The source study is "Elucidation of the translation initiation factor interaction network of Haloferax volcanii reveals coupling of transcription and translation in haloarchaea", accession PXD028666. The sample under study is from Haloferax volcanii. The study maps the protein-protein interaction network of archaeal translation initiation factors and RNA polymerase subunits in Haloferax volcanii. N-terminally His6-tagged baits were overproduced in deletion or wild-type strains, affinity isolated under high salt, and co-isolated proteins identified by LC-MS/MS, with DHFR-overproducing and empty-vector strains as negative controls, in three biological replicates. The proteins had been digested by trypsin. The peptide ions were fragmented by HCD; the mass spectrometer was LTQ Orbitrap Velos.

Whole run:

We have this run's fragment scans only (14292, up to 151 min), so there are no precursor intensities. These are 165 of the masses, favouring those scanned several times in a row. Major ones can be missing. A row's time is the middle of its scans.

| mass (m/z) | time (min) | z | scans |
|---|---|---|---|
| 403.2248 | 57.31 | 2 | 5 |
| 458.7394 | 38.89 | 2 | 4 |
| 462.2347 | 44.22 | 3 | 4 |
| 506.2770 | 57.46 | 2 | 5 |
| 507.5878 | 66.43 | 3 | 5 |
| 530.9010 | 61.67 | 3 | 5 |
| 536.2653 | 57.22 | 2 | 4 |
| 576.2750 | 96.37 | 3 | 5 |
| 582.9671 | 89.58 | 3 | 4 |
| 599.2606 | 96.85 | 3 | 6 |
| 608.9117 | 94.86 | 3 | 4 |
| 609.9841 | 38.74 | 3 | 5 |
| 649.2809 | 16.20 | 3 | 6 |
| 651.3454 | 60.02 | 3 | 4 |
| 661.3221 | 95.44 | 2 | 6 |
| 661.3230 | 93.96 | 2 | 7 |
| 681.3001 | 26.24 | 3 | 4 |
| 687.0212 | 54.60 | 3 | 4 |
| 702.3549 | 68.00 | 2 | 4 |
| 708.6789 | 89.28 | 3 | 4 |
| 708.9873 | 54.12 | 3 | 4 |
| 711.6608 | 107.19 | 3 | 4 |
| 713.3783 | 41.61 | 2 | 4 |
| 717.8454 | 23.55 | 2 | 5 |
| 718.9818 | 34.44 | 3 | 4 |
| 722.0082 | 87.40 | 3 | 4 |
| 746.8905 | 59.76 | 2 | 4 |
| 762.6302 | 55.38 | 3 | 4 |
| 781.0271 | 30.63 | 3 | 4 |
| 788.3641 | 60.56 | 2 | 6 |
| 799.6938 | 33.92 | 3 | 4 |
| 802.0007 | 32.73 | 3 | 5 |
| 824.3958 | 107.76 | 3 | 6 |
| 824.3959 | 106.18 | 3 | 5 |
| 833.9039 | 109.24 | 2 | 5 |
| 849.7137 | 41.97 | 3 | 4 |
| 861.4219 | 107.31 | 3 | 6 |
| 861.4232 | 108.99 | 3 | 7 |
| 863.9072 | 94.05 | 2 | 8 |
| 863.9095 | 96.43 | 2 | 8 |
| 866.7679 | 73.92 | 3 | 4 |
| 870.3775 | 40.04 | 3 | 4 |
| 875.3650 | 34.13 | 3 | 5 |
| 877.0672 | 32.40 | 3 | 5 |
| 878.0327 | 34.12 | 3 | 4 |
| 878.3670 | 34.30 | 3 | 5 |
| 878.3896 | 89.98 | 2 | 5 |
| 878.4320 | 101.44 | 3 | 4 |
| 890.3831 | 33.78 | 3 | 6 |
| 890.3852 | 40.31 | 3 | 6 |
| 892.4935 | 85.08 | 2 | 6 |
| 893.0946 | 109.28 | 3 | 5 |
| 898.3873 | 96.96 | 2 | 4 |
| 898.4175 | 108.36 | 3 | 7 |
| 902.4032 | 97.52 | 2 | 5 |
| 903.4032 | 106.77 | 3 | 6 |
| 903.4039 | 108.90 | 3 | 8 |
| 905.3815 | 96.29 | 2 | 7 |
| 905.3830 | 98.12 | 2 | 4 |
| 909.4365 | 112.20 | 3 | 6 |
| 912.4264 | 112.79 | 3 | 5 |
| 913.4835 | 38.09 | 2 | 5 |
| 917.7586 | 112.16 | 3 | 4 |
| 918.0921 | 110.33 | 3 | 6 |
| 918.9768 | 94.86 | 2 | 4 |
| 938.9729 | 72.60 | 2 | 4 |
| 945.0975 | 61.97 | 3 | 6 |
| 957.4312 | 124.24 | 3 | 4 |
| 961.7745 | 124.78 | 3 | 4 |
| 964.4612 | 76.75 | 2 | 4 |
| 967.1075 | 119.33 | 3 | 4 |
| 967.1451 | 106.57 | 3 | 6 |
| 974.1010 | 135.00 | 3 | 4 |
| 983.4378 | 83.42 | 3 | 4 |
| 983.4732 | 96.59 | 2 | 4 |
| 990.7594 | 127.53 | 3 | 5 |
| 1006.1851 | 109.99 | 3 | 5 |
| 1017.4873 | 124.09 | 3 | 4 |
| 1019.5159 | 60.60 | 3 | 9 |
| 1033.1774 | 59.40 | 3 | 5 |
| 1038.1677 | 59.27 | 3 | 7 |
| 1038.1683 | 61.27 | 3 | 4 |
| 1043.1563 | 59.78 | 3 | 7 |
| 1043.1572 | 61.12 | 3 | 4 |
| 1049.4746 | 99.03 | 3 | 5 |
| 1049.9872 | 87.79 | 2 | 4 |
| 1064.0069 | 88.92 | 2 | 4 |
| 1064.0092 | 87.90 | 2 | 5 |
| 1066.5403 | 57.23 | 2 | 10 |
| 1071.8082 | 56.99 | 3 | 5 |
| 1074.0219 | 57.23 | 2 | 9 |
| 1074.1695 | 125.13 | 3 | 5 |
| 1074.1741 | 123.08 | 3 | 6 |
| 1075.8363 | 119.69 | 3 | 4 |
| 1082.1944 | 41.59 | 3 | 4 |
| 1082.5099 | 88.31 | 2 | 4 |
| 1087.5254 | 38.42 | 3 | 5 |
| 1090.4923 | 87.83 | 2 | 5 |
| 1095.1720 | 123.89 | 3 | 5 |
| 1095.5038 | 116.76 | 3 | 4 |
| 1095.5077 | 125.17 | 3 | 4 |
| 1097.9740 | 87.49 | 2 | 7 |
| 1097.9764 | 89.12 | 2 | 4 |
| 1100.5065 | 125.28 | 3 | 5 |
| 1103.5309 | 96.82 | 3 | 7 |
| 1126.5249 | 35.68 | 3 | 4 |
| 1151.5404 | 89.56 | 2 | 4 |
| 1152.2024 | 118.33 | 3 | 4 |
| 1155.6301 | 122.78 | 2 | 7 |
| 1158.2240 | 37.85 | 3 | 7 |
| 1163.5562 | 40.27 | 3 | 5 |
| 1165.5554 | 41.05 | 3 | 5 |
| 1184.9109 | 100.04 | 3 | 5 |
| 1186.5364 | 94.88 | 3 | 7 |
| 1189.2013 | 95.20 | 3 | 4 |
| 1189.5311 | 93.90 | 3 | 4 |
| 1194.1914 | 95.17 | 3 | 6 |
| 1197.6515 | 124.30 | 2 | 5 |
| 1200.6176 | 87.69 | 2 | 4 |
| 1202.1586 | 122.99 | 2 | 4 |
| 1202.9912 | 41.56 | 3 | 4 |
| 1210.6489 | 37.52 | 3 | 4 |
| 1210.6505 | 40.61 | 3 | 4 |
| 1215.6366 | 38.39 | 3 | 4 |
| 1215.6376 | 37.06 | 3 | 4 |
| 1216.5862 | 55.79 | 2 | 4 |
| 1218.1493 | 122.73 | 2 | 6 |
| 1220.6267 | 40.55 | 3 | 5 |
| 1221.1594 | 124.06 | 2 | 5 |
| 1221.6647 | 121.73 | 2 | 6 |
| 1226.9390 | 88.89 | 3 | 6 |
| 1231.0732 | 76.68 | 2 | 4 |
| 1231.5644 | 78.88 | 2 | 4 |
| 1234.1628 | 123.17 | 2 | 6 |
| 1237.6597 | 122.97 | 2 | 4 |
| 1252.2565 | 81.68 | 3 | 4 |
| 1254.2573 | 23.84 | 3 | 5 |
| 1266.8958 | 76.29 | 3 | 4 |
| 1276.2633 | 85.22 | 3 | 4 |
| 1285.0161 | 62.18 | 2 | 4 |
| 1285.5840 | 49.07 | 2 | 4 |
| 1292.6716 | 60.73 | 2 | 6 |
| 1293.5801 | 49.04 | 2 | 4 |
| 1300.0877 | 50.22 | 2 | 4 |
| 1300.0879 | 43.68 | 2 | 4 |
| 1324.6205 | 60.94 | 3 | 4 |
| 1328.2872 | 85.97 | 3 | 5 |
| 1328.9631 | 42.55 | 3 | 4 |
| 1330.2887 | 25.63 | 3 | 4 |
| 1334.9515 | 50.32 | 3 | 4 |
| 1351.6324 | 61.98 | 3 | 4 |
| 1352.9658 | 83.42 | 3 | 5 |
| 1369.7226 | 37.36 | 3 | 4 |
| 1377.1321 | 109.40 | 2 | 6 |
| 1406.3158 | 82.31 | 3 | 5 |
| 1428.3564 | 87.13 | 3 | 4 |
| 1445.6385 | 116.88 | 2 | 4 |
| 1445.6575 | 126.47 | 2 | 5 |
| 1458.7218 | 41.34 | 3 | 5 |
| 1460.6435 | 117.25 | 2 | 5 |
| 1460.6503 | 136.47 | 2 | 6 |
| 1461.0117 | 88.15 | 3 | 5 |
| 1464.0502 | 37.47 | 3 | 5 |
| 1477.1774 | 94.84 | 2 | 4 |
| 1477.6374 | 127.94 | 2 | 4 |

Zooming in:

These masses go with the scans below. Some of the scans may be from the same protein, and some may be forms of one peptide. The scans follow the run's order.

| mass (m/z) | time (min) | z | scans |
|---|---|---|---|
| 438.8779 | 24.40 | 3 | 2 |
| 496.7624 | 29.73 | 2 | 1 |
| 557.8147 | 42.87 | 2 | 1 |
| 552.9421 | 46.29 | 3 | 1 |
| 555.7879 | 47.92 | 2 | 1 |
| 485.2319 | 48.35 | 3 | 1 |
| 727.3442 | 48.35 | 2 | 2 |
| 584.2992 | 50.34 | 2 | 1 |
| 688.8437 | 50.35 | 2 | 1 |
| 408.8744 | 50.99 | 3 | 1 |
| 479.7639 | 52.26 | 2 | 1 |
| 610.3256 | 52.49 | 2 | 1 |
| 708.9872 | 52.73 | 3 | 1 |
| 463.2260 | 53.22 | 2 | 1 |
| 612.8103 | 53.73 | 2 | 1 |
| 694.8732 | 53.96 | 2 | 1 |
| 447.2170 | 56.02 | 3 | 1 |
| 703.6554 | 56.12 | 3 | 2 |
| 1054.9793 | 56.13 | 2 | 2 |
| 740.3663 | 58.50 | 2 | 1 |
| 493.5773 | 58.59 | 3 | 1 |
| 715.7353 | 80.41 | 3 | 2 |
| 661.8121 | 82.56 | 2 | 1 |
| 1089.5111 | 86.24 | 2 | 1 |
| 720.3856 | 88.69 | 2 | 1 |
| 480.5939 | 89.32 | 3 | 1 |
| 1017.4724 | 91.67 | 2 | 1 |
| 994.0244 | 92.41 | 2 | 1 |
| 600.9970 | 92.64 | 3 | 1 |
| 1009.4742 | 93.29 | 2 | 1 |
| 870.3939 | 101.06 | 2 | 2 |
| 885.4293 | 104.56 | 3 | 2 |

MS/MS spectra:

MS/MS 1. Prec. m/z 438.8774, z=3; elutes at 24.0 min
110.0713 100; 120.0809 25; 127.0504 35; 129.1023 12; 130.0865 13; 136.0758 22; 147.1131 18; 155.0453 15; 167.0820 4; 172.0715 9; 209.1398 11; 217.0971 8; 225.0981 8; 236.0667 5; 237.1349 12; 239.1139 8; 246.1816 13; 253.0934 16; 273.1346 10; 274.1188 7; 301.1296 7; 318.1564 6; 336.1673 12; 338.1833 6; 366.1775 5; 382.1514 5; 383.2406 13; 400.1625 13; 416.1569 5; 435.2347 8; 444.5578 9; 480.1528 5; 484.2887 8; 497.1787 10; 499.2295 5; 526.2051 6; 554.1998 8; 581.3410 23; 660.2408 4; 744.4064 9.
Candidate peptides:
* GNFDHYPTHVK, 0.99
Source protein: Heme-binding protein (JK351_12795, A0A8T5CGM3)
Explained peaks:
mz,ion
110.0713,imm H
120.0809,imm F
581.3410,y5+
136.0758,imm Y
147.1131,y1+
253.0934,DH internal
155.0453,b2-NH3+
383.2406,y3+
130.0865,y1-NH3+
400.1625,FDH internal
246.1816,y2+
336.1673,PTH internal
237.1349,HV internal
129.1023,y1-H2O+
209.1398,HV-CO internal
744.4064,y6+
172.0715,b2+
484.2887,y4+
239.1139,TH internal
554.1998,b5-NH3+
435.2347,PTHV internal
225.0981,DH-CO internal
301.1296,b3-H2O+
338.1833,THV internal
318.1564,PTH-H2O internal
416.1569,b4-H2O+
499.2295,HYPT internal

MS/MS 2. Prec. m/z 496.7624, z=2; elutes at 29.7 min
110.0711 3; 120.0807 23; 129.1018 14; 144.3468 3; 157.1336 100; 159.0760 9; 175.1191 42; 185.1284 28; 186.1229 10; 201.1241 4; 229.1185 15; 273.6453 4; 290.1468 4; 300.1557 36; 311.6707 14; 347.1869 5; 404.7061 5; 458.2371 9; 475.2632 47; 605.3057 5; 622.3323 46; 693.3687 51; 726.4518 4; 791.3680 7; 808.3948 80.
Candidate peptides:
* ALDAFGKDR, 0.99
Source protein: Methylmalonyl Co-A mutase-associated GTPase MeaB (meaB, A0A558G8S4)
Explained peaks:
mz,ion
157.1336,a2+
808.3948,y7+
693.3687,y6+
475.2632,y4+
622.3323,y5+
175.1191,y1+
300.1557,b3+
185.1284,b2+
120.0807,imm F
229.1185,LD internal
311.6707,y5++
186.1229,GK internal
458.2371,y4-NH3+
791.3680,y7-NH3+
605.3057,y5-NH3+
347.1869,y6++
404.7061,y7++
201.1241,LD-CO internal
290.1468,y2+

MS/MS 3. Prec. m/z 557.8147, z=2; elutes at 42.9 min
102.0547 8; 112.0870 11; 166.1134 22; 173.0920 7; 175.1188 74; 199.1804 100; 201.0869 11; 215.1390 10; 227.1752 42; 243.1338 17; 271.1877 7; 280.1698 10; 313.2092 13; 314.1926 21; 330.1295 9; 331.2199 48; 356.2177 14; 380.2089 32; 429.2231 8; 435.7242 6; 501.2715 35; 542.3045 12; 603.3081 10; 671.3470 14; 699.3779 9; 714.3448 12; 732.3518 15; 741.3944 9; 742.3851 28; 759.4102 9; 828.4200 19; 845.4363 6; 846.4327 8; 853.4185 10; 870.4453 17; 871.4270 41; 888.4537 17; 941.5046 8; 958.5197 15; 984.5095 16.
Candidate peptides:
* LLEAELDRR, 0.95
Source protein: Methylmalonyl Co-A mutase-associated GTPase MeaB (meaB, A0A558G8S4)
Explained peaks:
mz,ion
199.1804,a2+
175.1188,y1+
331.2199,y2+
227.1752,b2+
871.4270,y7-NH3+
501.2715,y8++
380.2089,y6++
742.3851,y6-NH3+
314.1926,y2-NH3+
243.1338,LE internal
870.4453,y7-H2O+
888.4537,y7+
984.5095,y8-NH3+
356.2177,b3+
671.3470,y5-NH3+
313.2092,y2-H2O+
542.3045,y4-NH3+
201.0869,EA internal
112.0870,imm R-NH3
280.1698,y4++
215.1390,LE-CO internal
330.1295,EAE internal
741.3944,y6-H2O+
759.4102,y6+
102.0547,imm E
429.2231,y3-NH3+
173.0920,EA-CO internal
435.7242,y7-H2O++

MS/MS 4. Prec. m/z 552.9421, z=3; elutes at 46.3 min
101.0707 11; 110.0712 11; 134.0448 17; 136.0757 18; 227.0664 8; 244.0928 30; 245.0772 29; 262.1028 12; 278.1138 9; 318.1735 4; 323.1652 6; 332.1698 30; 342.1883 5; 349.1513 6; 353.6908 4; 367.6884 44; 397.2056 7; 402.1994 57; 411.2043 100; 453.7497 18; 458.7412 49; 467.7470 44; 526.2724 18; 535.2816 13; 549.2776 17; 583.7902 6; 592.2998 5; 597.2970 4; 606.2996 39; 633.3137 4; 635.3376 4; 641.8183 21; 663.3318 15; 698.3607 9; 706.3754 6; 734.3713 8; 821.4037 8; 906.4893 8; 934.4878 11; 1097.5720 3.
Candidate peptides: no reliable match

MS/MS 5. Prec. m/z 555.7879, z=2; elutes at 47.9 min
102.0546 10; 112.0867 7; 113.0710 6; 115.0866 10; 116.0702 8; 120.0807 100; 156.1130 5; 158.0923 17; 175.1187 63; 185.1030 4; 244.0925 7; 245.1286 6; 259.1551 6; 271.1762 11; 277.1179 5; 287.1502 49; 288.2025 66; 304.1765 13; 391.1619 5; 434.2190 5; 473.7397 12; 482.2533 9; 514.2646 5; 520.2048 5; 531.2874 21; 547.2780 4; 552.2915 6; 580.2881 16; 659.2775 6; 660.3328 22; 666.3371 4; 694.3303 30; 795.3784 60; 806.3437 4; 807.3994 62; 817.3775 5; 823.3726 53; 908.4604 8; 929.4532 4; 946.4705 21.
Candidate peptides:
* FRFENEIR, 0.99
Source protein: Translation initiation factor eIF-2B (FQA18_04565, A0A6C0UW22)
Explained peaks:
mz,ion
120.0807,imm F
288.2025,y2+
175.1187,y1+
807.3994,y6+
795.3784,a6+
823.3726,b6+
287.1502,b2-NH3+
694.3303,b5+
660.3328,y5+
946.4705,y7-NH3+
531.2874,y4+
158.0923,y1-NH3+
580.2881,b4+
304.1765,b2+
473.7397,y7-NH3++
271.1762,y2-NH3+
102.0546,imm E
482.2533,y7++
112.0867,imm R-NH3
244.0925,EN internal
552.2915,a4+
391.1619,FEN internal
520.2048,FENE internal
514.2646,y4-NH3+
434.2190,b3-NH3+
277.1179,FE internal
666.3371,a5+
547.2780,parent-NH3++
806.3437,b6-NH3+

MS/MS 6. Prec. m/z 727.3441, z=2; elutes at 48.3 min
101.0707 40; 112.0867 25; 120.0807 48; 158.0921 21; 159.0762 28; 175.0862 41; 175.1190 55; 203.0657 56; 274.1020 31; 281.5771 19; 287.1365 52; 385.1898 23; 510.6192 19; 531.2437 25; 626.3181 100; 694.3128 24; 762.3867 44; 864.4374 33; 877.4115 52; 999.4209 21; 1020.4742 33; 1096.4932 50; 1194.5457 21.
Candidate peptides:
* SDAFRDTVQW[Oxidation]GR, 0.75
Source protein: Heme-binding protein (JK351_12795, A0A8T5CGM3), if the peptide is right
Explained peaks:
mz,ion
626.3181,y10++
203.0657,b2+
175.1190,y1+
877.4115,y7+
120.0807,imm F
762.3867,y6+
101.0707,imm Q
1020.4742,b9+
274.1020,b3+
112.0867,imm R-NH3
158.0921,y1-NH3+

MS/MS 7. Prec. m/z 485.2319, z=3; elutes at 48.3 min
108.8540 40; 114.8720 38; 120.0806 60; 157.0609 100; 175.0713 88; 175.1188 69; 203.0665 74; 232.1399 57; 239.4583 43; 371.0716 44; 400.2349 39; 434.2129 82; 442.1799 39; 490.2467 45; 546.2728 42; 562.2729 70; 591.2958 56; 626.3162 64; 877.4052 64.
Candidate peptides:
* SDAFRDTVQW[Oxidation]GR, 0.90
Source protein: Heme-binding protein (JK351_12795, A0A8T5CGM3)
Explained peaks:
mz,ion
175.0713,a2+
434.2129,y3+
203.0665,b2+
562.2729,y4+
175.1188,y1+
877.4052,y7+
626.3162,y10++
120.0806,imm F
232.1399,y2+

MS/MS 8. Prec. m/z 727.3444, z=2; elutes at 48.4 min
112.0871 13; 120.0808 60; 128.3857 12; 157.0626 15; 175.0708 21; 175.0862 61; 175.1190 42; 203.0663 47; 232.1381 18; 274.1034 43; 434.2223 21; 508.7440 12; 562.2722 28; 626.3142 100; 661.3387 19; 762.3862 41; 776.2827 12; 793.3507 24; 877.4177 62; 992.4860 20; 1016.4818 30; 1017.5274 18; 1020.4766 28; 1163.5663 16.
Same neutral mass as scan 7, at another charge and at about the same time. The peaks in common include that scan's b2+, y1+, y2+, y4+, y7+ and y10++.
Candidate peptides:
* SDAFRDTVQW[Oxidation]GR, 0.90
Source protein: Heme-binding protein (JK351_12795, A0A8T5CGM3)
Explained peaks:
mz,ion
626.3142,y10++
877.4177,y7+
120.0808,imm F
203.0663,b2+
274.1034,b3+
175.1190,y1+
762.3862,y6+
1016.4818,y8-NH3+
562.2722,y4+
1020.4766,b9+
793.3507,b7+
175.0708,a2+
992.4860,a9+
661.3387,y5+
232.1381,y2+
1163.5663,y9-NH3+
112.0871,imm R-NH3
508.7440,y8-NH3++

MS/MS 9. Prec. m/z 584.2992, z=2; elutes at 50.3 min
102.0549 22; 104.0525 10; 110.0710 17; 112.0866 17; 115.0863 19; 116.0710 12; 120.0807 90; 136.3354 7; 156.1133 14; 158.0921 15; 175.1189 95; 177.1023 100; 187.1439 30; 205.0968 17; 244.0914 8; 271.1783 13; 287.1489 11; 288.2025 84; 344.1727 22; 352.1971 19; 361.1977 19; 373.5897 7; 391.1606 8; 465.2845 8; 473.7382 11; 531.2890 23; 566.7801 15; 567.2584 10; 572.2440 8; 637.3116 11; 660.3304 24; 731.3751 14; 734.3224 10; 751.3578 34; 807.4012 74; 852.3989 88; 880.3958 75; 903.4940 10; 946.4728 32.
Against scan 5, this peptide measures about 57.02 Da heavier. Recurring here: scan 5's y1+, y2+, y4+, y5+ and y6+. Shifted by that mass: that scan's b2+ to 361.1977 (b3+ here), b4+ to 637.3116 (b5+ here), b5+ to 751.3578 (b6+ here), b6+ to 880.3958 (b7+ here).
Candidate peptides:
* GFRFENEIR, 0.99
Source protein: Translation initiation factor eIF-2B (FQA18_04565, A0A6C0UW22)
Explained peaks:
mz,ion
177.1023,a2+
175.1189,y1+
120.0807,imm F
852.3989,a7+
288.2025,y2+
880.3958,b7+
807.4012,y6+
751.3578,b6+
946.4728,y7-NH3+
660.3304,y5+
531.2890,y4+
344.1727,b3-NH3+
102.0549,imm E
361.1977,b3+
205.0968,b2+
112.0866,imm R-NH3
158.0921,y1-NH3+
271.1783,y2-NH3+
637.3116,b5+
473.7382,y7-NH3++
734.3224,b6-NH3+
244.0914,EN internal
391.1606,FEN internal

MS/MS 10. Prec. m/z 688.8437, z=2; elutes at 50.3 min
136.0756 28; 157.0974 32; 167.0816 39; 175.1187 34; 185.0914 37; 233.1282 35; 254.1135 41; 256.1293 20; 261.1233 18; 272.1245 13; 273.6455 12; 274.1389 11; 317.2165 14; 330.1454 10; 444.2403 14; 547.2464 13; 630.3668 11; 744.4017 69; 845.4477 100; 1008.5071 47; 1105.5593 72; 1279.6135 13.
Candidate peptides:
* PSSPYTGGAVLGDR, 0.99
Source protein: Methylmalonyl Co-A mutase-associated GTPase MeaB (meaB, A0A558G8S4)
Explained peaks:
mz,ion
845.4477,y9+
1105.5593,y11+
744.4017,y8+
1008.5071,y10+
254.1135,b3-H2O+
167.0816,b2-H2O+
185.0914,b2+
233.1282,PY-CO internal
175.1187,y1+
157.0974,a2+
136.0756,imm Y
261.1233,PY internal
272.1245,b3+
1279.6135,y13+
547.2464,PYTGGA internal
630.3668,y6+
330.1454,y3-NH3+

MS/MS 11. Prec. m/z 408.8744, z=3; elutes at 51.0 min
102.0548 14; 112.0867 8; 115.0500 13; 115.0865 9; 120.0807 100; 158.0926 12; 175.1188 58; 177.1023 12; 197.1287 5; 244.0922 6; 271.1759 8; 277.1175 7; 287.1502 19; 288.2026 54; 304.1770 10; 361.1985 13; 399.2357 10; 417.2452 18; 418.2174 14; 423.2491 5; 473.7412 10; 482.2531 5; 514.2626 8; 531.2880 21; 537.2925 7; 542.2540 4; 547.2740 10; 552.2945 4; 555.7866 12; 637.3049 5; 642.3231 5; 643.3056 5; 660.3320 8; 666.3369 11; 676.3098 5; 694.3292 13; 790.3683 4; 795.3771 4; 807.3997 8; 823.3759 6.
Compared with scan 9, this peptide measures about 57.02 Da heavier. The peaks in common include scan 9's y1+, y2+, y4+, y5+ and y6+. Shifted by that mass: that scan's b3+ to 418.2174 (b4+ here), b5+ to 694.3292 (b6+ here).
Candidate peptides:
* GGFRFENEIR, 0.99
Source protein: Translation initiation factor eIF-2B (FQA18_04565, A0A6C0UW22)
Explained peaks:
mz,ion
120.0807,imm F
175.1188,y1+
288.2026,y2+
531.2880,y4+
417.2452,y3+
418.2174,b4+
102.0548,imm E
115.0500,b2+
361.1985,GFR internal
694.3292,b6+
555.7866,y8++
158.0926,y1-NH3+
666.3369,a6+
547.2740,b5-H2O+
304.1770,FR internal
473.7412,y7-NH3++
399.2357,y3-H2O+
514.2626,y4-NH3+
660.3320,y5+
807.3997,y6+
112.0867,imm R-NH3
271.1759,y2-NH3+
277.1175,FE internal
244.0922,EN internal
643.3056,y5-NH3+
482.2531,y7++
642.3231,y5-H2O+
790.3683,b7-H2O+

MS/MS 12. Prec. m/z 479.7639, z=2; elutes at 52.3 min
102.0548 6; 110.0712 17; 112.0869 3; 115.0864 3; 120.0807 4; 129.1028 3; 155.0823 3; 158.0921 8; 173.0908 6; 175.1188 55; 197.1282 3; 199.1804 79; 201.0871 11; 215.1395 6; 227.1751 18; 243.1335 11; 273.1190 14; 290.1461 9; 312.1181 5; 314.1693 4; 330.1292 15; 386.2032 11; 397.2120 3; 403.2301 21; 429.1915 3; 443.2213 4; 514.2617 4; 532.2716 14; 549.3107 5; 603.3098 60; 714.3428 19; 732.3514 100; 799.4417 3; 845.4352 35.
Against scan 3, this peptide measures about 156.10 Da lighter. Recurring here: scan 3's b2+ and y1+. Shifted by that mass: scan 3's y6+ to 603.3098 (y5+ here), y7+ to 732.3514 (y6+ here).
Candidate peptides:
* LLEAELDR, 0.99
Source protein: Methylmalonyl Co-A mutase-associated GTPase MeaB (meaB, A0A558G8S4)
Explained peaks:
mz,ion
732.3514,y6+
199.1804,a2+
603.3098,y5+
175.1188,y1+
845.4352,y7+
403.2301,y3+
714.3428,y6-H2O+
227.1751,b2+
330.1292,EAE internal
532.2716,y4+
273.1190,y2-NH3+
201.0871,EA internal
243.1335,LE internal
386.2032,y3-NH3+
290.1461,y2+
158.0921,y1-NH3+
173.0908,EA-CO internal
102.0548,imm E
215.1395,LE-CO internal
312.1181,EAE-H2O internal
314.1693,LEA internal
514.2617,y4-H2O+
112.0869,imm R-NH3

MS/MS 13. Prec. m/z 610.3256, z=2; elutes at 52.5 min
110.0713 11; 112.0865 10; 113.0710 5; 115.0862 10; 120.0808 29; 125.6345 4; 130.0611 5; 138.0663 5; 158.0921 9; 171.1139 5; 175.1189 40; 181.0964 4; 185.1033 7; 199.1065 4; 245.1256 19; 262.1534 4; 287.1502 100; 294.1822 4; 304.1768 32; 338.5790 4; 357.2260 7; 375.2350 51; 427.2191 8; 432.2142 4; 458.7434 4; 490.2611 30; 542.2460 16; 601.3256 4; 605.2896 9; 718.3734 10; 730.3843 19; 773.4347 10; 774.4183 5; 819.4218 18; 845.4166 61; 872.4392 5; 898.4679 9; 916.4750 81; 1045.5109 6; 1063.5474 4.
Candidate peptides:
* FRPTLDDISR, 0.99
Source protein: Heme-binding protein (JK351_12795, A0A8T5CGM3)
Explained peaks:
mz,ion
287.1502,b2-NH3+
916.4750,y8+
845.4166,b7+
375.2350,y3+
175.1189,y1+
304.1768,b2+
490.2611,y4+
120.0808,imm F
245.1256,y2-NH3+
730.3843,b6+
819.4218,y7+
542.2460,PTLDD internal
112.0865,imm R-NH3
718.3734,y6+
158.0921,y1-NH3+
605.2896,y5+
898.4679,y8-H2O+
427.2191,PTLD internal
357.2260,y3-H2O+
171.1139,PT-CO internal
262.1534,y2+
601.3256,parent-H2O++
181.0964,PT-H2O internal
199.1065,PT internal
458.7434,y8++

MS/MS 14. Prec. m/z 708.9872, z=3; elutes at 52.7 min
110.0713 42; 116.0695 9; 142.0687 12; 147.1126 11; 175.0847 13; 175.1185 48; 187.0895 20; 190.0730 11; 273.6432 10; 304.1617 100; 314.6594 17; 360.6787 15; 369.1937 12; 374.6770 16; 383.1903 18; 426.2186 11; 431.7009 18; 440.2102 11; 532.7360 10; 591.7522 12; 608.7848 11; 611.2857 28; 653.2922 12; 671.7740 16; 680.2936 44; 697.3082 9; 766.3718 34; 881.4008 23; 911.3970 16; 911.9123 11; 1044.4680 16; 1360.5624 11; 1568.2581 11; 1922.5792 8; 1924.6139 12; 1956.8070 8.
Candidate peptides:
* RRGEEHNW[Oxidation]YDLSFDER, 0.90
Source protein: Heme-binding protein (JK351_12795, A0A8T5CGM3)
Explained peaks:
mz,ion
304.1617,y2+
175.1185,y1+
680.2936,b10++
110.0713,imm H
766.3718,y6+
611.2857,b5-NH3+
881.4008,y7+
431.7009,b7-NH3++
383.1903,b6++
314.6594,b5++
374.6770,b6-NH3++
911.3970,b14++
1044.4680,y8+
671.7740,b10-NH3++
653.2922,y5+
440.2102,b7++
1360.5624,y10+
532.7360,b8-NH3++

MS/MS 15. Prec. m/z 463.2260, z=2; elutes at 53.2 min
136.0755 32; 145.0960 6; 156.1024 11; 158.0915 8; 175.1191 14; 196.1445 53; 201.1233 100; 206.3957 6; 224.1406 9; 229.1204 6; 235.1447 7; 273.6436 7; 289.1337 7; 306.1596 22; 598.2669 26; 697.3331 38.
Candidate peptides:
* DIVYEMR, 0.90
Source protein: Heme-binding protein (JK351_12795, A0A8T5CGM3)
Explained peaks:
mz,ion
201.1233,a2+
697.3331,y5+
136.0755,imm Y
598.2669,y4+
306.1596,y2+
175.1191,y1+
158.0915,y1-NH3+
289.1337,y2-NH3+
229.1204,b2+

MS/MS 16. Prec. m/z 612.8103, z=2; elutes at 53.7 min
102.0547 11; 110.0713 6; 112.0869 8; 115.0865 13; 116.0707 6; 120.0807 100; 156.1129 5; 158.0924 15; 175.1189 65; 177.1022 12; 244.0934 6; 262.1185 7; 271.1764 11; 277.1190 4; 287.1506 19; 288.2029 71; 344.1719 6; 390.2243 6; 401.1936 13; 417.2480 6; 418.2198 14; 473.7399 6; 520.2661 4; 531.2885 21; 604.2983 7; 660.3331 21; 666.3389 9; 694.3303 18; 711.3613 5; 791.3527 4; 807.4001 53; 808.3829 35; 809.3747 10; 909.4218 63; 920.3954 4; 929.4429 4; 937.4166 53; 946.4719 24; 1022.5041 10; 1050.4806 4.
Same neutral mass as scan 11, at another charge, but 3 min later. Shared peaks include scan 11's b4+, b6+, y1+, y2+, y3+, y4+, y5+ and y6+.
Candidate peptides:
* GGFRFENEIR, 0.99
Source protein: Translation initiation factor eIF-2B (FQA18_04565, A0A6C0UW22)
Explained peaks:
mz,ion
120.0807,imm F
288.2029,y2+
175.1189,y1+
909.4218,a8+
807.4001,y6+
937.4166,b8+
946.4719,y7-NH3+
531.2885,y4+
660.3331,y5+
694.3303,b6+
158.0924,y1-NH3+
418.2198,b4+
401.1936,b4-NH3+
271.1764,y2-NH3+
102.0547,imm E
666.3389,a6+
112.0869,imm R-NH3
262.1185,b3+
604.2983,parent-NH3++
244.0934,EN internal
417.2480,y3+
473.7399,y7-NH3++
390.2243,a4+
791.3527,b7-NH3+
920.3954,b8-NH3+
277.1190,FE internal

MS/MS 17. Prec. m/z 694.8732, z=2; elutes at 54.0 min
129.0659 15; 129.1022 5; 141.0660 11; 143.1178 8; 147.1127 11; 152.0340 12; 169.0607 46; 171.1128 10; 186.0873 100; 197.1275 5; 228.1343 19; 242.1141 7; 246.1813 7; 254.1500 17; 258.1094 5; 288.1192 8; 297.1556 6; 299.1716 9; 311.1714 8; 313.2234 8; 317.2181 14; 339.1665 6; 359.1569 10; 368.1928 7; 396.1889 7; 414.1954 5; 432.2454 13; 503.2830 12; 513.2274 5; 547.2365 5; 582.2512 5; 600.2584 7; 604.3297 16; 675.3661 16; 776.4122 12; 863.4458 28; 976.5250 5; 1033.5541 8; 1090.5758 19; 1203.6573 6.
Candidate peptides:
* GQLGGLSTATADAVK, 0.99
Source protein: Methylmalonyl Co-A mutase-associated GTPase MeaB (meaB, A0A558G8S4)
Explained peaks:
mz,ion
186.0873,b2+
169.0607,b2-NH3+
863.4458,y9+
1090.5758,y12+
228.1343,LGG internal
604.3297,y6+
675.3661,y7+
317.2181,y3+
432.2454,y4+
503.2830,y5+
776.4122,y8+
147.1127,y1+
359.1569,ATAD internal
171.1128,LG internal
299.1716,b3+
143.1178,LG-CO internal
288.1192,TAD internal
1033.5541,y11+
246.1813,y2+
396.1889,b5-NH3+
339.1665,b4-NH3+
1203.6573,y13+
129.1022,y1-H2O+
258.1094,ADA internal
976.5250,y10+

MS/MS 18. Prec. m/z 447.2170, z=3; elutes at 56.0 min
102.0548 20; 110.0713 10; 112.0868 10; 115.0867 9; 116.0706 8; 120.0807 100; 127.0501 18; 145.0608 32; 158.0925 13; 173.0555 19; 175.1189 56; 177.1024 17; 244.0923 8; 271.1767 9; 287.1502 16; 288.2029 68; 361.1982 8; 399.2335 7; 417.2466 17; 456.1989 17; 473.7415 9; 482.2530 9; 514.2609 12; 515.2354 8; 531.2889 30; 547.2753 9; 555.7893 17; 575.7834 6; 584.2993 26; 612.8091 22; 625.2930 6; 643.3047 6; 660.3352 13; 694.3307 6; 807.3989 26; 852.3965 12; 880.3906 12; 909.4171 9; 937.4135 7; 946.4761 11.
Relative to scan 16, this peptide measures about 115.02 Da heavier. The peaks in common include scan 16's y1+, y2+, y3+, y4+, y5+ and y6+.
Candidate peptides:
* DGGFRFENEIR, 0.99
Source protein: Translation initiation factor eIF-2B (FQA18_04565, A0A6C0UW22)
Explained peaks:
mz,ion
120.0807,imm F
288.2029,y2+
175.1189,y1+
145.0608,a2+
531.2889,y4+
584.2993,y9++
807.3989,y6+
612.8091,y10++
102.0548,imm E
173.0555,b2+
417.2466,y3+
555.7893,y8++
158.0925,y1-NH3+
660.3352,y5+
514.2609,y4-NH3+
946.4761,y7-NH3+
112.0868,imm R-NH3
473.7415,y7-NH3++
271.1767,y2-NH3+
482.2530,y7++
547.2753,y8-NH3++
244.0923,EN internal
361.1982,GFR internal
515.2354,b5-H2O+
399.2335,y3-H2O+
575.7834,y9-NH3++
643.3047,y5-NH3+

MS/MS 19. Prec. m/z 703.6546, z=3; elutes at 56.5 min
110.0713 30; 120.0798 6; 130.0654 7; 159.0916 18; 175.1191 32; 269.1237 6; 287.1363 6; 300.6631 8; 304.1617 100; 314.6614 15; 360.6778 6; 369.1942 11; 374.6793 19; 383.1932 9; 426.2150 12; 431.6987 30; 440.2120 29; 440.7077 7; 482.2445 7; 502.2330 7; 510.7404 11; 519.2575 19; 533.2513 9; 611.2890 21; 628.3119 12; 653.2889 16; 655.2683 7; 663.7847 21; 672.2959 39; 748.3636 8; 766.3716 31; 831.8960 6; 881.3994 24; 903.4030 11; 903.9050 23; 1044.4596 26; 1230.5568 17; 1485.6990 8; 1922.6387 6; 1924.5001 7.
Compared with scan 14, the neutral mass is about 16.00 Da lighter. The peaks in common include that scan's b6++, b7++, y1+, y2+, y5+, y6+, y7+ and y8+. Moved by the same mass, divided by the ion's charge: scan 14's b10++ to 672.2959, b14++ to 903.4030.
Candidate peptides:
* RRGEEHNWYDLSFDER, 0.99
Source protein: Heme-binding protein (JK351_12795, A0A8T5CGM3)
Explained peaks:
mz,ion
304.1617,y2+
672.2959,b10++
175.1191,y1+
766.3716,y6+
110.0713,imm H
431.6987,b7-NH3++
440.2120,b7++
1044.4596,y8+
881.3994,y7+
903.9050,b14++ isotope
611.2890,b5-NH3+
663.7847,b10-NH3++
374.6793,b6-NH3++
159.0916,imm W
653.2889,y5+
314.6614,b5++
628.3119,b5+
903.4030,b14++
533.2513,b8++
383.1932,b6++
748.3636,y6-H2O+
482.2445,b4-NH3+
120.0798,imm F
287.1363,y2-NH3+

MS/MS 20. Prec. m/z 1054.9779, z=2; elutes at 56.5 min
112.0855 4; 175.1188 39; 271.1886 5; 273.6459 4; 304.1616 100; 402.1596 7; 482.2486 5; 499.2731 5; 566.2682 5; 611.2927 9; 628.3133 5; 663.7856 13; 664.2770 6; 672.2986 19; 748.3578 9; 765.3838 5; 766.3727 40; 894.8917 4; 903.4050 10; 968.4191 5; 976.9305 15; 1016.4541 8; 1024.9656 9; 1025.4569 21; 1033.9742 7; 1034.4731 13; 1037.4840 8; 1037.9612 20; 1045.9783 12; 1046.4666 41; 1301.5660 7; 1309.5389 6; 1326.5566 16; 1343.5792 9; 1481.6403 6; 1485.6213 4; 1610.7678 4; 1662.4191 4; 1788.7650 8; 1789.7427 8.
Same neutral mass as scan 19, in a different charge state and at about the same time. Recurring here: that scan's b5+, b10++, b14++, y1+, y2+ and y6+.
Candidate peptides:
* RRGEEHNWYDLSFDER, 0.90
Source protein: Heme-binding protein (JK351_12795, A0A8T5CGM3)
Explained peaks:
mz,ion
304.1616,y2+
1046.4666,parent-NH3++
766.3727,y6+
175.1188,y1+
672.2986,b10++
1326.5566,b10-NH3+
976.9305,y15++
663.7856,b10-NH3++
1045.9783,parent-H2O++
903.4050,b14++
1343.5792,b10+
748.3578,b6-NH3+
611.2927,b5-NH3+
1788.7650,b14-NH3+
402.1596,y3-NH3+
664.2770,y10-NH3++
1481.6403,y11+
482.2486,b4-NH3+
968.4191,y15-NH3++
628.3133,b5+
499.2731,b4+
765.3838,b6+
112.0855,imm R-NH3
894.8917,b14-NH3++

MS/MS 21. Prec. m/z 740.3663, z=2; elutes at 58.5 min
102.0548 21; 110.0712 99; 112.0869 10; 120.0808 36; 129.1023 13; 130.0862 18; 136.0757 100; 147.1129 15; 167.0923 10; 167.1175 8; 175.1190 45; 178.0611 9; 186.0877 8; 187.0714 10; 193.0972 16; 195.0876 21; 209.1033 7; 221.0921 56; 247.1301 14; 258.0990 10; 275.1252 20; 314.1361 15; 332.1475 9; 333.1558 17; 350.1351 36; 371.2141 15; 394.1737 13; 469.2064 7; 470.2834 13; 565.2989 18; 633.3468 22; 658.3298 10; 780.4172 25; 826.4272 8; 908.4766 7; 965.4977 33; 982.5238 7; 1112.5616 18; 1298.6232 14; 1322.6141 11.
Candidate peptides:
* YGEFGQFYVGRR isolated at M+1, 0.90
Source protein: Heme-binding protein (JK351_12795, A0A8T5CGM3)
Explained peaks:
mz,ion
136.0757,imm Y
221.0921,b2+
175.1190,y1+
350.1351,b3+
120.0808,imm F
965.4977,y8-NH3+
780.4172,y6-NH3+
633.3468,y5-NH3+
102.0548,imm E
565.2989,y9++
1112.5616,y9-NH3+
333.1558,FGQ internal
193.0972,a2+
371.2141,y3-NH3+
1298.6232,y11-NH3+
470.2834,y4-NH3+
112.0869,imm R-NH3
658.3298,y11++
187.0714,GE internal
186.0877,GQ internal
908.4766,y7-NH3+
982.5238,y8+

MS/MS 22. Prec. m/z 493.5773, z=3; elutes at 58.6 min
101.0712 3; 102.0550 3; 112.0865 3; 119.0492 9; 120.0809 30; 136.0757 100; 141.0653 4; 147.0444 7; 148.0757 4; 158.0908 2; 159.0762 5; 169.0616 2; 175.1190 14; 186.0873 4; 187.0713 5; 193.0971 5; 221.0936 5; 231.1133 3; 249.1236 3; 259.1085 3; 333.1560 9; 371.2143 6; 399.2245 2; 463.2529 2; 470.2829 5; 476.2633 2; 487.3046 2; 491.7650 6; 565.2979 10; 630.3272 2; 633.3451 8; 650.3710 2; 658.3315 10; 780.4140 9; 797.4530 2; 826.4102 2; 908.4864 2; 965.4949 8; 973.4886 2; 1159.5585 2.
Candidate peptides:
* YGEFGQFYVGRR, 0.99
Source protein: Heme-binding protein (JK351_12795, A0A8T5CGM3)
Explained peaks:
mz,ion
136.0757,imm Y
120.0809,imm F
175.1190,y1+
565.2979,y9++
658.3315,y11++
780.4140,y6-NH3+
333.1560,FGQ internal
965.4949,y8-NH3+
633.3451,y5-NH3+
371.2143,y3-NH3+
491.7650,y8++
193.0971,a2+
221.0936,b2+
159.0762,GE-CO internal
187.0713,GE internal
470.2829,y4-NH3+
186.0873,GQ internal
101.0712,imm Q
102.0550,imm E
112.0865,imm R-NH3
908.4864,y7-NH3+
487.3046,y4+
476.2633,YVGR internal
463.2529,y7++
169.0616,GE-H2O internal
650.3710,y5+
399.2245,y6++
797.4530,y6+
158.0908,y1-NH3+

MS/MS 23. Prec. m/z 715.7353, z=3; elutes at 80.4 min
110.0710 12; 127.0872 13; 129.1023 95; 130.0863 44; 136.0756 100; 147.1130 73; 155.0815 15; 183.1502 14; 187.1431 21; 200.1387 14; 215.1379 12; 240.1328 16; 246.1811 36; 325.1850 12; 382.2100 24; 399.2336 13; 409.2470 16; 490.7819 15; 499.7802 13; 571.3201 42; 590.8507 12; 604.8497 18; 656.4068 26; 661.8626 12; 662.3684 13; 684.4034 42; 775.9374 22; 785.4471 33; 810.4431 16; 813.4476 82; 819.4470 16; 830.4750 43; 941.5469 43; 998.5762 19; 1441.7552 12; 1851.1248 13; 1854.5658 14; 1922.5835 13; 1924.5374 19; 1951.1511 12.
Candidate peptides:
* RLEATLEKGPLNIDSVYVK, 0.99
Source protein: Large ribosomal subunit protein uL1 (rpl1, P41199)
Explained peaks:
mz,ion
136.0756,imm Y
129.1023,y1-H2O+
813.4476,b7+
147.1130,y1+
130.0863,y1-NH3+
941.5469,b8+
571.3201,b5+
684.4034,b6+
246.1811,y2+
785.4471,a7+
656.4068,a6+
382.2100,b3-NH3+
775.9374,b14++
187.1431,TL-CO internal
998.5762,b9+
604.8497,b11++
810.4431,b15-H2O++
819.4470,b15++
409.2470,y3+
155.0815,GP internal
490.7819,b9-H2O++
662.3684,b12++ isotope
127.0872,b2-NH3++
499.7802,b9++
399.2336,b3+
215.1379,TL internal
661.8626,b12++
325.1850,PLN internal

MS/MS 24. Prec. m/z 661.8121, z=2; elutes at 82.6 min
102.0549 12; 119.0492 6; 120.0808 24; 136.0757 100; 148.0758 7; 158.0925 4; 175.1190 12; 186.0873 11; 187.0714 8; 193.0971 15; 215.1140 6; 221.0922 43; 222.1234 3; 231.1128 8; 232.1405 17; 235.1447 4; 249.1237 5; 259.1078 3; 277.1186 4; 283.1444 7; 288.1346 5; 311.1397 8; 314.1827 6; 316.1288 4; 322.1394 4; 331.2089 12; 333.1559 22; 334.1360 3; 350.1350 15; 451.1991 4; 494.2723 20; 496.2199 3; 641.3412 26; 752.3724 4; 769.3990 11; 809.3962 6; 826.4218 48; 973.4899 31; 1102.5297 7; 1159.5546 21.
Relative to scan 22, this peptide measures about 156.10 Da lighter. Recurring here: scan 22's b2+ and y1+. Shifted by that mass: that scan's y4+ to 331.2089 (y3+ here), y5+ to 494.2723 (y4+ here), y6+ to 641.3412 (y5+ here).
Candidate peptides:
* YGEFGQFYVGR, 0.99
Source protein: Heme-binding protein (JK351_12795, A0A8T5CGM3)
Explained peaks:
mz,ion
136.0757,imm Y
826.4218,y7+
221.0922,b2+
973.4899,y8+
641.3412,y5+
120.0808,imm F
333.1559,FGQ internal
1159.5546,y10+
494.2723,y4+
232.1405,y2+
350.1350,b3+
193.0971,a2+
331.2089,y3+
102.0549,imm E
175.1190,y1+
186.0873,GQ internal
769.3990,y6+
187.0714,GE internal
311.1397,FY internal
1102.5297,y9+
283.1444,FY-CO internal
215.1140,y2-NH3+
314.1827,y3-NH3+
809.3962,y7-NH3+
249.1237,EF-CO internal
752.3724,y6-NH3+
277.1186,EF internal
158.0925,y1-NH3+
322.1394,a3+
259.1078,EF-H2O internal
496.2199,GQFY internal

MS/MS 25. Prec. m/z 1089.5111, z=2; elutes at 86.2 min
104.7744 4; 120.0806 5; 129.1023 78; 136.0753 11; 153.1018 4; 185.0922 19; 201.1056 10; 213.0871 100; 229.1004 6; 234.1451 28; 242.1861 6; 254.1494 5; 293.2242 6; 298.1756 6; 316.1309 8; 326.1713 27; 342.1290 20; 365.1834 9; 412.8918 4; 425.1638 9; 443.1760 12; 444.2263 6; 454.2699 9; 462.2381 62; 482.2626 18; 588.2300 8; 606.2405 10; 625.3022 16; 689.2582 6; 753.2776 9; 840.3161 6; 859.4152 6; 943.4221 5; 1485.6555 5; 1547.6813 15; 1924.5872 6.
Candidate peptides:
* LKPDIPEDTYM[Oxidation]SFYPMSK, 0.90
Source protein: Heme-binding protein (JK351_12795, A0A8T5CGM3)
Explained peaks:
mz,ion
129.1023,y1-H2O+
462.2381,y4+
234.1451,y2+
326.1713,PDI internal
342.1290,PED internal
625.3022,y5+
1547.6813,y13-CH4SO+
443.1760,PEDT internal
136.0753,imm Y
606.2405,PEDTY internal
454.2699,b4+
365.1834,y3+
753.2776,PEDTYM[Oxidation] internal
316.1309,PMS internal
444.2263,y4-H2O+
242.1861,b2+
120.0806,imm F

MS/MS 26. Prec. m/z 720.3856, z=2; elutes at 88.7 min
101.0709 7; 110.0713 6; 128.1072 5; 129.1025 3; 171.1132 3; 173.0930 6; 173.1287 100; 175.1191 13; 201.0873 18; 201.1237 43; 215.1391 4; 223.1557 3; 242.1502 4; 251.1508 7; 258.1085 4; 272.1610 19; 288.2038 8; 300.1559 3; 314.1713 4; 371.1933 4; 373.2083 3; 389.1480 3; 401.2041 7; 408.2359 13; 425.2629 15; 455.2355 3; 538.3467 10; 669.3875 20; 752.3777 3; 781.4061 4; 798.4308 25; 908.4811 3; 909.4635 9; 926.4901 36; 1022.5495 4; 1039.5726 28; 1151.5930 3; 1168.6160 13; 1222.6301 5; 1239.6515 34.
Candidate peptides:
* TVAELQEMIHLR, 0.99
Source protein: Methylmalonyl Co-A mutase-associated GTPase MeaB (meaB, A0A558G8S4)
Explained peaks:
mz,ion
173.1287,a2+
201.1237,b2+
926.4901,y7+
1239.6515,y10+
1039.5726,y8+
798.4308,y6+
669.3875,y5+
272.1610,b3+
201.0873,AE internal
425.2629,y3+
408.2359,y3-NH3+
175.1191,y1+
1168.6160,y9+
538.3467,y4+
909.4635,y7-NH3+
288.2038,y2+
401.2041,b4+
101.0709,imm Q
251.1508,IH internal
110.0713,imm H
173.0930,AE-CO internal
1222.6301,y10-NH3+
242.1502,LQ internal
371.1933,ELQ internal
258.1085,QE internal
314.1713,AEL internal
1022.5495,y8-NH3+
781.4061,y6-NH3+
455.2355,y7-NH3++
171.1132,VA internal
908.4811,y7-H2O+
373.2083,a4+
1151.5930,y9-NH3+
223.1557,IH-CO internal
300.1559,VAE internal
389.1480,QEM internal

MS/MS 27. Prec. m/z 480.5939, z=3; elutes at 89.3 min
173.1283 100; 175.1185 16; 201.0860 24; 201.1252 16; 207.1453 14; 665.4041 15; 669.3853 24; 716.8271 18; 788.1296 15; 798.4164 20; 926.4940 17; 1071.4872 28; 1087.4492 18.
The same neutral mass as scan 26, in a different charge state. Recurring here: scan 26's b2+, y1+, y5+, y6+ and y7+.
Candidate peptides:
* TVAELQEMIHLR, 0.90
Source protein: Methylmalonyl Co-A mutase-associated GTPase MeaB (meaB, A0A558G8S4)
Explained peaks:
mz,ion
173.1283,a2+
669.3853,y5+
201.0860,AE internal
798.4164,y6+
926.4940,y7+
175.1185,y1+
201.1252,b2+

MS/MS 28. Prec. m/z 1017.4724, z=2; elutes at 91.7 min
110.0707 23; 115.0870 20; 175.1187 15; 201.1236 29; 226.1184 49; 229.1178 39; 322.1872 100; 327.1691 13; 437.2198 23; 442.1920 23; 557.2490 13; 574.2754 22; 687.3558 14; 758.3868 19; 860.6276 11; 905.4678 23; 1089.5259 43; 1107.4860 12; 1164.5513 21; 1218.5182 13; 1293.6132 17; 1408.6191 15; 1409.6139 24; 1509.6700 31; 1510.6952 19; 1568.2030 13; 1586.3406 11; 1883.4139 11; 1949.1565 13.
Candidate peptides:
* VEAPQTDEGW[Oxidation]FALHDFR, 0.75
Source protein: Heme-binding protein (JK351_12795, A0A8T5CGM3), if the peptide is right
Explained peaks:
mz,ion
322.1872,y2+
226.1184,PQ internal
1089.5259,y8-H2O+
229.1178,b2+
1509.6700,y12+
201.1236,a2+
1409.6139,y11+ isotope
905.4678,y7+
437.2198,y3+
110.0707,imm H
442.1920,PQTD internal
574.2754,y4+
1164.5513,y9+
758.3868,y6+
1293.6132,y10+
175.1187,y1+
1408.6191,y11+
687.3558,y5+
557.2490,y4-NH3+

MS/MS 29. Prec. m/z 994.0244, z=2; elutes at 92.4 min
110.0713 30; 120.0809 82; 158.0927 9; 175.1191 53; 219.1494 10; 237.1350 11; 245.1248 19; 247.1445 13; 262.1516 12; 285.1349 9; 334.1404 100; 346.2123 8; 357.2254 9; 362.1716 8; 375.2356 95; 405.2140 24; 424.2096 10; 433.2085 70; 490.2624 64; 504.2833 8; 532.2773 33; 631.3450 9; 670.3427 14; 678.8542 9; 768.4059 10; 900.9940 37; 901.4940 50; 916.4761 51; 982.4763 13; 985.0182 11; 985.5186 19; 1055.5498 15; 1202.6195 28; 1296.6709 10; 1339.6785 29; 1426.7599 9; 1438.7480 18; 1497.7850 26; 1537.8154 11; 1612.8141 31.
Against scan 13, the neutral mass is about 767.40 Da heavier. Recurring here: that scan's y1+, y2+, y3+, y4+ and y8+. Moved by the same mass: that scan's b6+ to 1497.7850 (b13+ here), b7+ to 1612.8141 (b14+ here).
Candidate peptides:
* ADFVVVHFRPTLDDISR, 0.99
Source protein: Heme-binding protein (JK351_12795, A0A8T5CGM3)
Explained peaks:
mz,ion
334.1404,b3+
375.2356,y3+
120.0809,imm F
433.2085,b4+
490.2624,y4+
175.1191,y1+
916.4761,y8+
901.4940,y15++ isotope
900.9940,y15++
532.2773,b5+
1612.8141,b14+
110.0713,imm H
1339.6785,y11-NH3+
1202.6195,y10-NH3+
1497.7850,b13+
405.2140,a4+
985.5186,parent-NH3++
245.1248,y2-NH3+
1438.7480,y12-NH3+
1055.5498,y9-NH3+
670.3427,y11-NH3++
247.1445,FV internal
262.1516,y2+
1537.8154,y13-NH3+
985.0182,parent-H2O++
237.1350,VH internal
219.1494,FV-CO internal
768.4059,b7+
158.0927,y1-NH3+
678.8542,y11++
631.3450,b6+
357.2254,y3-H2O+
285.1349,HF internal
346.2123,FVV internal
504.2833,a5+
362.1716,DFV internal

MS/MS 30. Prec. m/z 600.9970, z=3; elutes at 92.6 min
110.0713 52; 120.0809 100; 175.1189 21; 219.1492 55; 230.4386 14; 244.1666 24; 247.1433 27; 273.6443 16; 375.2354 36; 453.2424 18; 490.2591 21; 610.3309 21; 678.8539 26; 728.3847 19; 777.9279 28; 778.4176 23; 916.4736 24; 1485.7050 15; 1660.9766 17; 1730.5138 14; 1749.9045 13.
Compared with scan 29, this peptide measures about 186.07 Da lighter. Recurring here: that scan's y1+, y3+, y4+, y8+ and y11++. Moved by the same mass: scan 29's b4+ to 247.1433 (b2+ here).
Candidate peptides:
* FVVVHFRPTLDDISR, 0.99
Source protein: Heme-binding protein (JK351_12795, A0A8T5CGM3)
Explained peaks:
mz,ion
120.0809,imm F
219.1492,a2+
110.0713,imm H
375.2354,y3+
777.9279,y13++
247.1433,b2+
678.8539,y11++
916.4736,y8+
175.1189,y1+
490.2591,y4+
610.3309,y10++
728.3847,y12++

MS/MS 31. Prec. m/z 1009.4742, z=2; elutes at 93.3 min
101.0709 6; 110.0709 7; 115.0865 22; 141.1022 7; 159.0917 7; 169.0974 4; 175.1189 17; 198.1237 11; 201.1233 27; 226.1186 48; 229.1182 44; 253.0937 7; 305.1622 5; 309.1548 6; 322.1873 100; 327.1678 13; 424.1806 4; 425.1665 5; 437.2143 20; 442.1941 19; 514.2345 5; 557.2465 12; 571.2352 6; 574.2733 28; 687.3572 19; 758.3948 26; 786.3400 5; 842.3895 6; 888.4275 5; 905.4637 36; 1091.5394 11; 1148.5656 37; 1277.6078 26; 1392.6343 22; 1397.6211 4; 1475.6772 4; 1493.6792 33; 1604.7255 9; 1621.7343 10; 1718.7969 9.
Candidate peptides:
* VEAPQTDEGWFALHDFR, 0.99
Source protein: Heme-binding protein (JK351_12795, A0A8T5CGM3)
Explained peaks:
mz,ion
322.1873,y2+
226.1186,PQ internal
229.1182,b2+
1148.5656,y9+
905.4637,y7+
1493.6792,y12+
574.2733,y4+
201.1233,a2+
1277.6078,y10+
758.3948,y6+
1392.6343,y11+
437.2143,y3+
687.3572,y5+
442.1941,PQTD internal
175.1189,y1+
327.1678,PQT internal
557.2465,y4-NH3+
198.1237,PQ-CO internal
1091.5394,y8+
1621.7343,y13+
1604.7255,y13-NH3+
1718.7969,y14+
253.0937,HD internal
141.1022,AP-CO internal
110.0709,imm H
159.0917,imm W
101.0709,imm Q
571.2352,PQTDE internal
309.1548,PQT-H2O internal
305.1622,y2-NH3+
1475.6772,y12-H2O+
169.0974,AP internal

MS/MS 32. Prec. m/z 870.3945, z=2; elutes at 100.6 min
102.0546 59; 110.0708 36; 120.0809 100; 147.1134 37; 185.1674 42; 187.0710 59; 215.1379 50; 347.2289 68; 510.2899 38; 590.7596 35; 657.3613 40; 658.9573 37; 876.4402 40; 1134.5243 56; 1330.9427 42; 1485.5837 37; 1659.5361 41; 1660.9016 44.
Candidate peptides:
* AGEGSGFGTMGMFYTVK, 0.90
Source protein: Heme-binding protein (JK351_12795, A0A8T5CGM3)
Explained peaks:
mz,ion
120.0809,imm F
347.2289,y3+
102.0546,imm E
1134.5243,y10+
657.3613,y5+
510.2899,y4+
147.1134,y1+

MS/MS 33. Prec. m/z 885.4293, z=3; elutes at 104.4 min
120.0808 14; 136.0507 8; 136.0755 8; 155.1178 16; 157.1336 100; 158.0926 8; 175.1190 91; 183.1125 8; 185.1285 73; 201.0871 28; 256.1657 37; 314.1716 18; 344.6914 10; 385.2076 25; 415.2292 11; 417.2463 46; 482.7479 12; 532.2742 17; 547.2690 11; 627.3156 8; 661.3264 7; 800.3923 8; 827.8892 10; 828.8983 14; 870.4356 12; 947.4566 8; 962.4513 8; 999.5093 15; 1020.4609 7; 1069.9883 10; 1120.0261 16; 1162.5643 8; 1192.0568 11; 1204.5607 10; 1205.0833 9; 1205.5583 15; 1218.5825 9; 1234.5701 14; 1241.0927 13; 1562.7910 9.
Candidate peptides: none found

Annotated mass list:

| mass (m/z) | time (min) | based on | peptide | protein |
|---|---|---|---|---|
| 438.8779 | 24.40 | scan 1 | GNFDHYPTHVK | Heme-binding protein (A0A8T5CGM3) |
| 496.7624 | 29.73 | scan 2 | ALDAFGKDR | meaB |
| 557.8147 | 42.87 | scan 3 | LLEAELDRR | meaB |
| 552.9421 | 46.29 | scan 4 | unknown | - |
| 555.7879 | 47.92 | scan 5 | FRFENEIR | Translation initiation factor eIF-2B (A0A6C0UW22) |
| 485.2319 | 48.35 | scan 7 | SDAFRDTVQW[Oxidation]GR | Heme-binding protein (A0A8T5CGM3) |
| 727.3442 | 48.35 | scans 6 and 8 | SDAFRDTVQW[Oxidation]GR | Heme-binding protein (A0A8T5CGM3) |
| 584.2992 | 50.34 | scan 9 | GFRFENEIR | Translation initiation factor eIF-2B (A0A6C0UW22) |
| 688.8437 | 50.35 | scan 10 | PSSPYTGGAVLGDR | meaB |
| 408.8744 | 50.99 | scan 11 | GGFRFENEIR | Translation initiation factor eIF-2B (A0A6C0UW22) |
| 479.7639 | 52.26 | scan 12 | LLEAELDR | meaB |
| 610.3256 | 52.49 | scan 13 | FRPTLDDISR | Heme-binding protein (A0A8T5CGM3) |
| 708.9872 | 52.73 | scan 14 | RRGEEHNW[Oxidation]YDLSFDER | Heme-binding protein (A0A8T5CGM3) |
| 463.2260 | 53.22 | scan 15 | DIVYEMR | Heme-binding protein (A0A8T5CGM3) |
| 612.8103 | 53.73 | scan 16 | GGFRFENEIR | Translation initiation factor eIF-2B (A0A6C0UW22) |
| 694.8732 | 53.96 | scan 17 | GQLGGLSTATADAVK | meaB |
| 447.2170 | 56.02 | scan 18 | DGGFRFENEIR | Translation initiation factor eIF-2B (A0A6C0UW22) |
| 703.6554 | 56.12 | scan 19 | RRGEEHNWYDLSFDER | Heme-binding protein (A0A8T5CGM3) |
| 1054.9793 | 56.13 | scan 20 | RRGEEHNWYDLSFDER | Heme-binding protein (A0A8T5CGM3) |
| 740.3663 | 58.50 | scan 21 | YGEFGQFYVGRR isolated at M+1 | Heme-binding protein (A0A8T5CGM3) |
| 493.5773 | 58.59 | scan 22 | YGEFGQFYVGRR | Heme-binding protein (A0A8T5CGM3) |
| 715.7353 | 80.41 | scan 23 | RLEATLEKGPLNIDSVYVK | rpl1 |
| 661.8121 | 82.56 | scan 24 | YGEFGQFYVGR | Heme-binding protein (A0A8T5CGM3) |
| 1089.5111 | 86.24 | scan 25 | LKPDIPEDTYM[Oxidation]SFYPMSK | Heme-binding protein (A0A8T5CGM3) |
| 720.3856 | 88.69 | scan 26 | TVAELQEMIHLR | meaB |
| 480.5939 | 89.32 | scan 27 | TVAELQEMIHLR | meaB |
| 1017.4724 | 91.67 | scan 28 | VEAPQTDEGW[Oxidation]FALHDFR (uncertain) | Heme-binding protein (A0A8T5CGM3), if the peptide is right |
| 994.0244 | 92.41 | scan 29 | ADFVVVHFRPTLDDISR | Heme-binding protein (A0A8T5CGM3) |
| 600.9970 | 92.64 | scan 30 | FVVVHFRPTLDDISR | Heme-binding protein (A0A8T5CGM3) |
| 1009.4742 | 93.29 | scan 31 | VEAPQTDEGWFALHDFR | Heme-binding protein (A0A8T5CGM3) |
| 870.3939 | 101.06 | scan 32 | AGEGSGFGTMGMFYTVK | Heme-binding protein (A0A8T5CGM3) |
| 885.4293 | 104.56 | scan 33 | unknown | - |

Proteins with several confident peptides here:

- Scans 1, 7, 8, 13, 14, 15, 19, 20, 21, 22, 24, 25, 29, 30, 31 and 32: 12 peptides of Heme-binding protein (JK351_12795, A0A8T5CGM3). These scans cover residues 2-18, 68-84, 138-171, 218-224, 232-243, 353-363, 404-420 and 477-488 of its 501 residues. Scans 6 and 28 may belong here too.
- Scans 2, 3, 10, 12, 17, 26 and 27: 6 peptides of Methylmalonyl Co-A mutase-associated GTPase MeaB (meaB, A0A558G8S4). These scans cover residues 87-100, 121-144, 205-216 and 325-333 of its 370 residues.
- Scans 5, 9, 11, 16 and 18: 4 peptides of Translation initiation factor eIF-2B (FQA18_04565, A0A6C0UW22). These scans cover residues 232-242 of its 282 residues.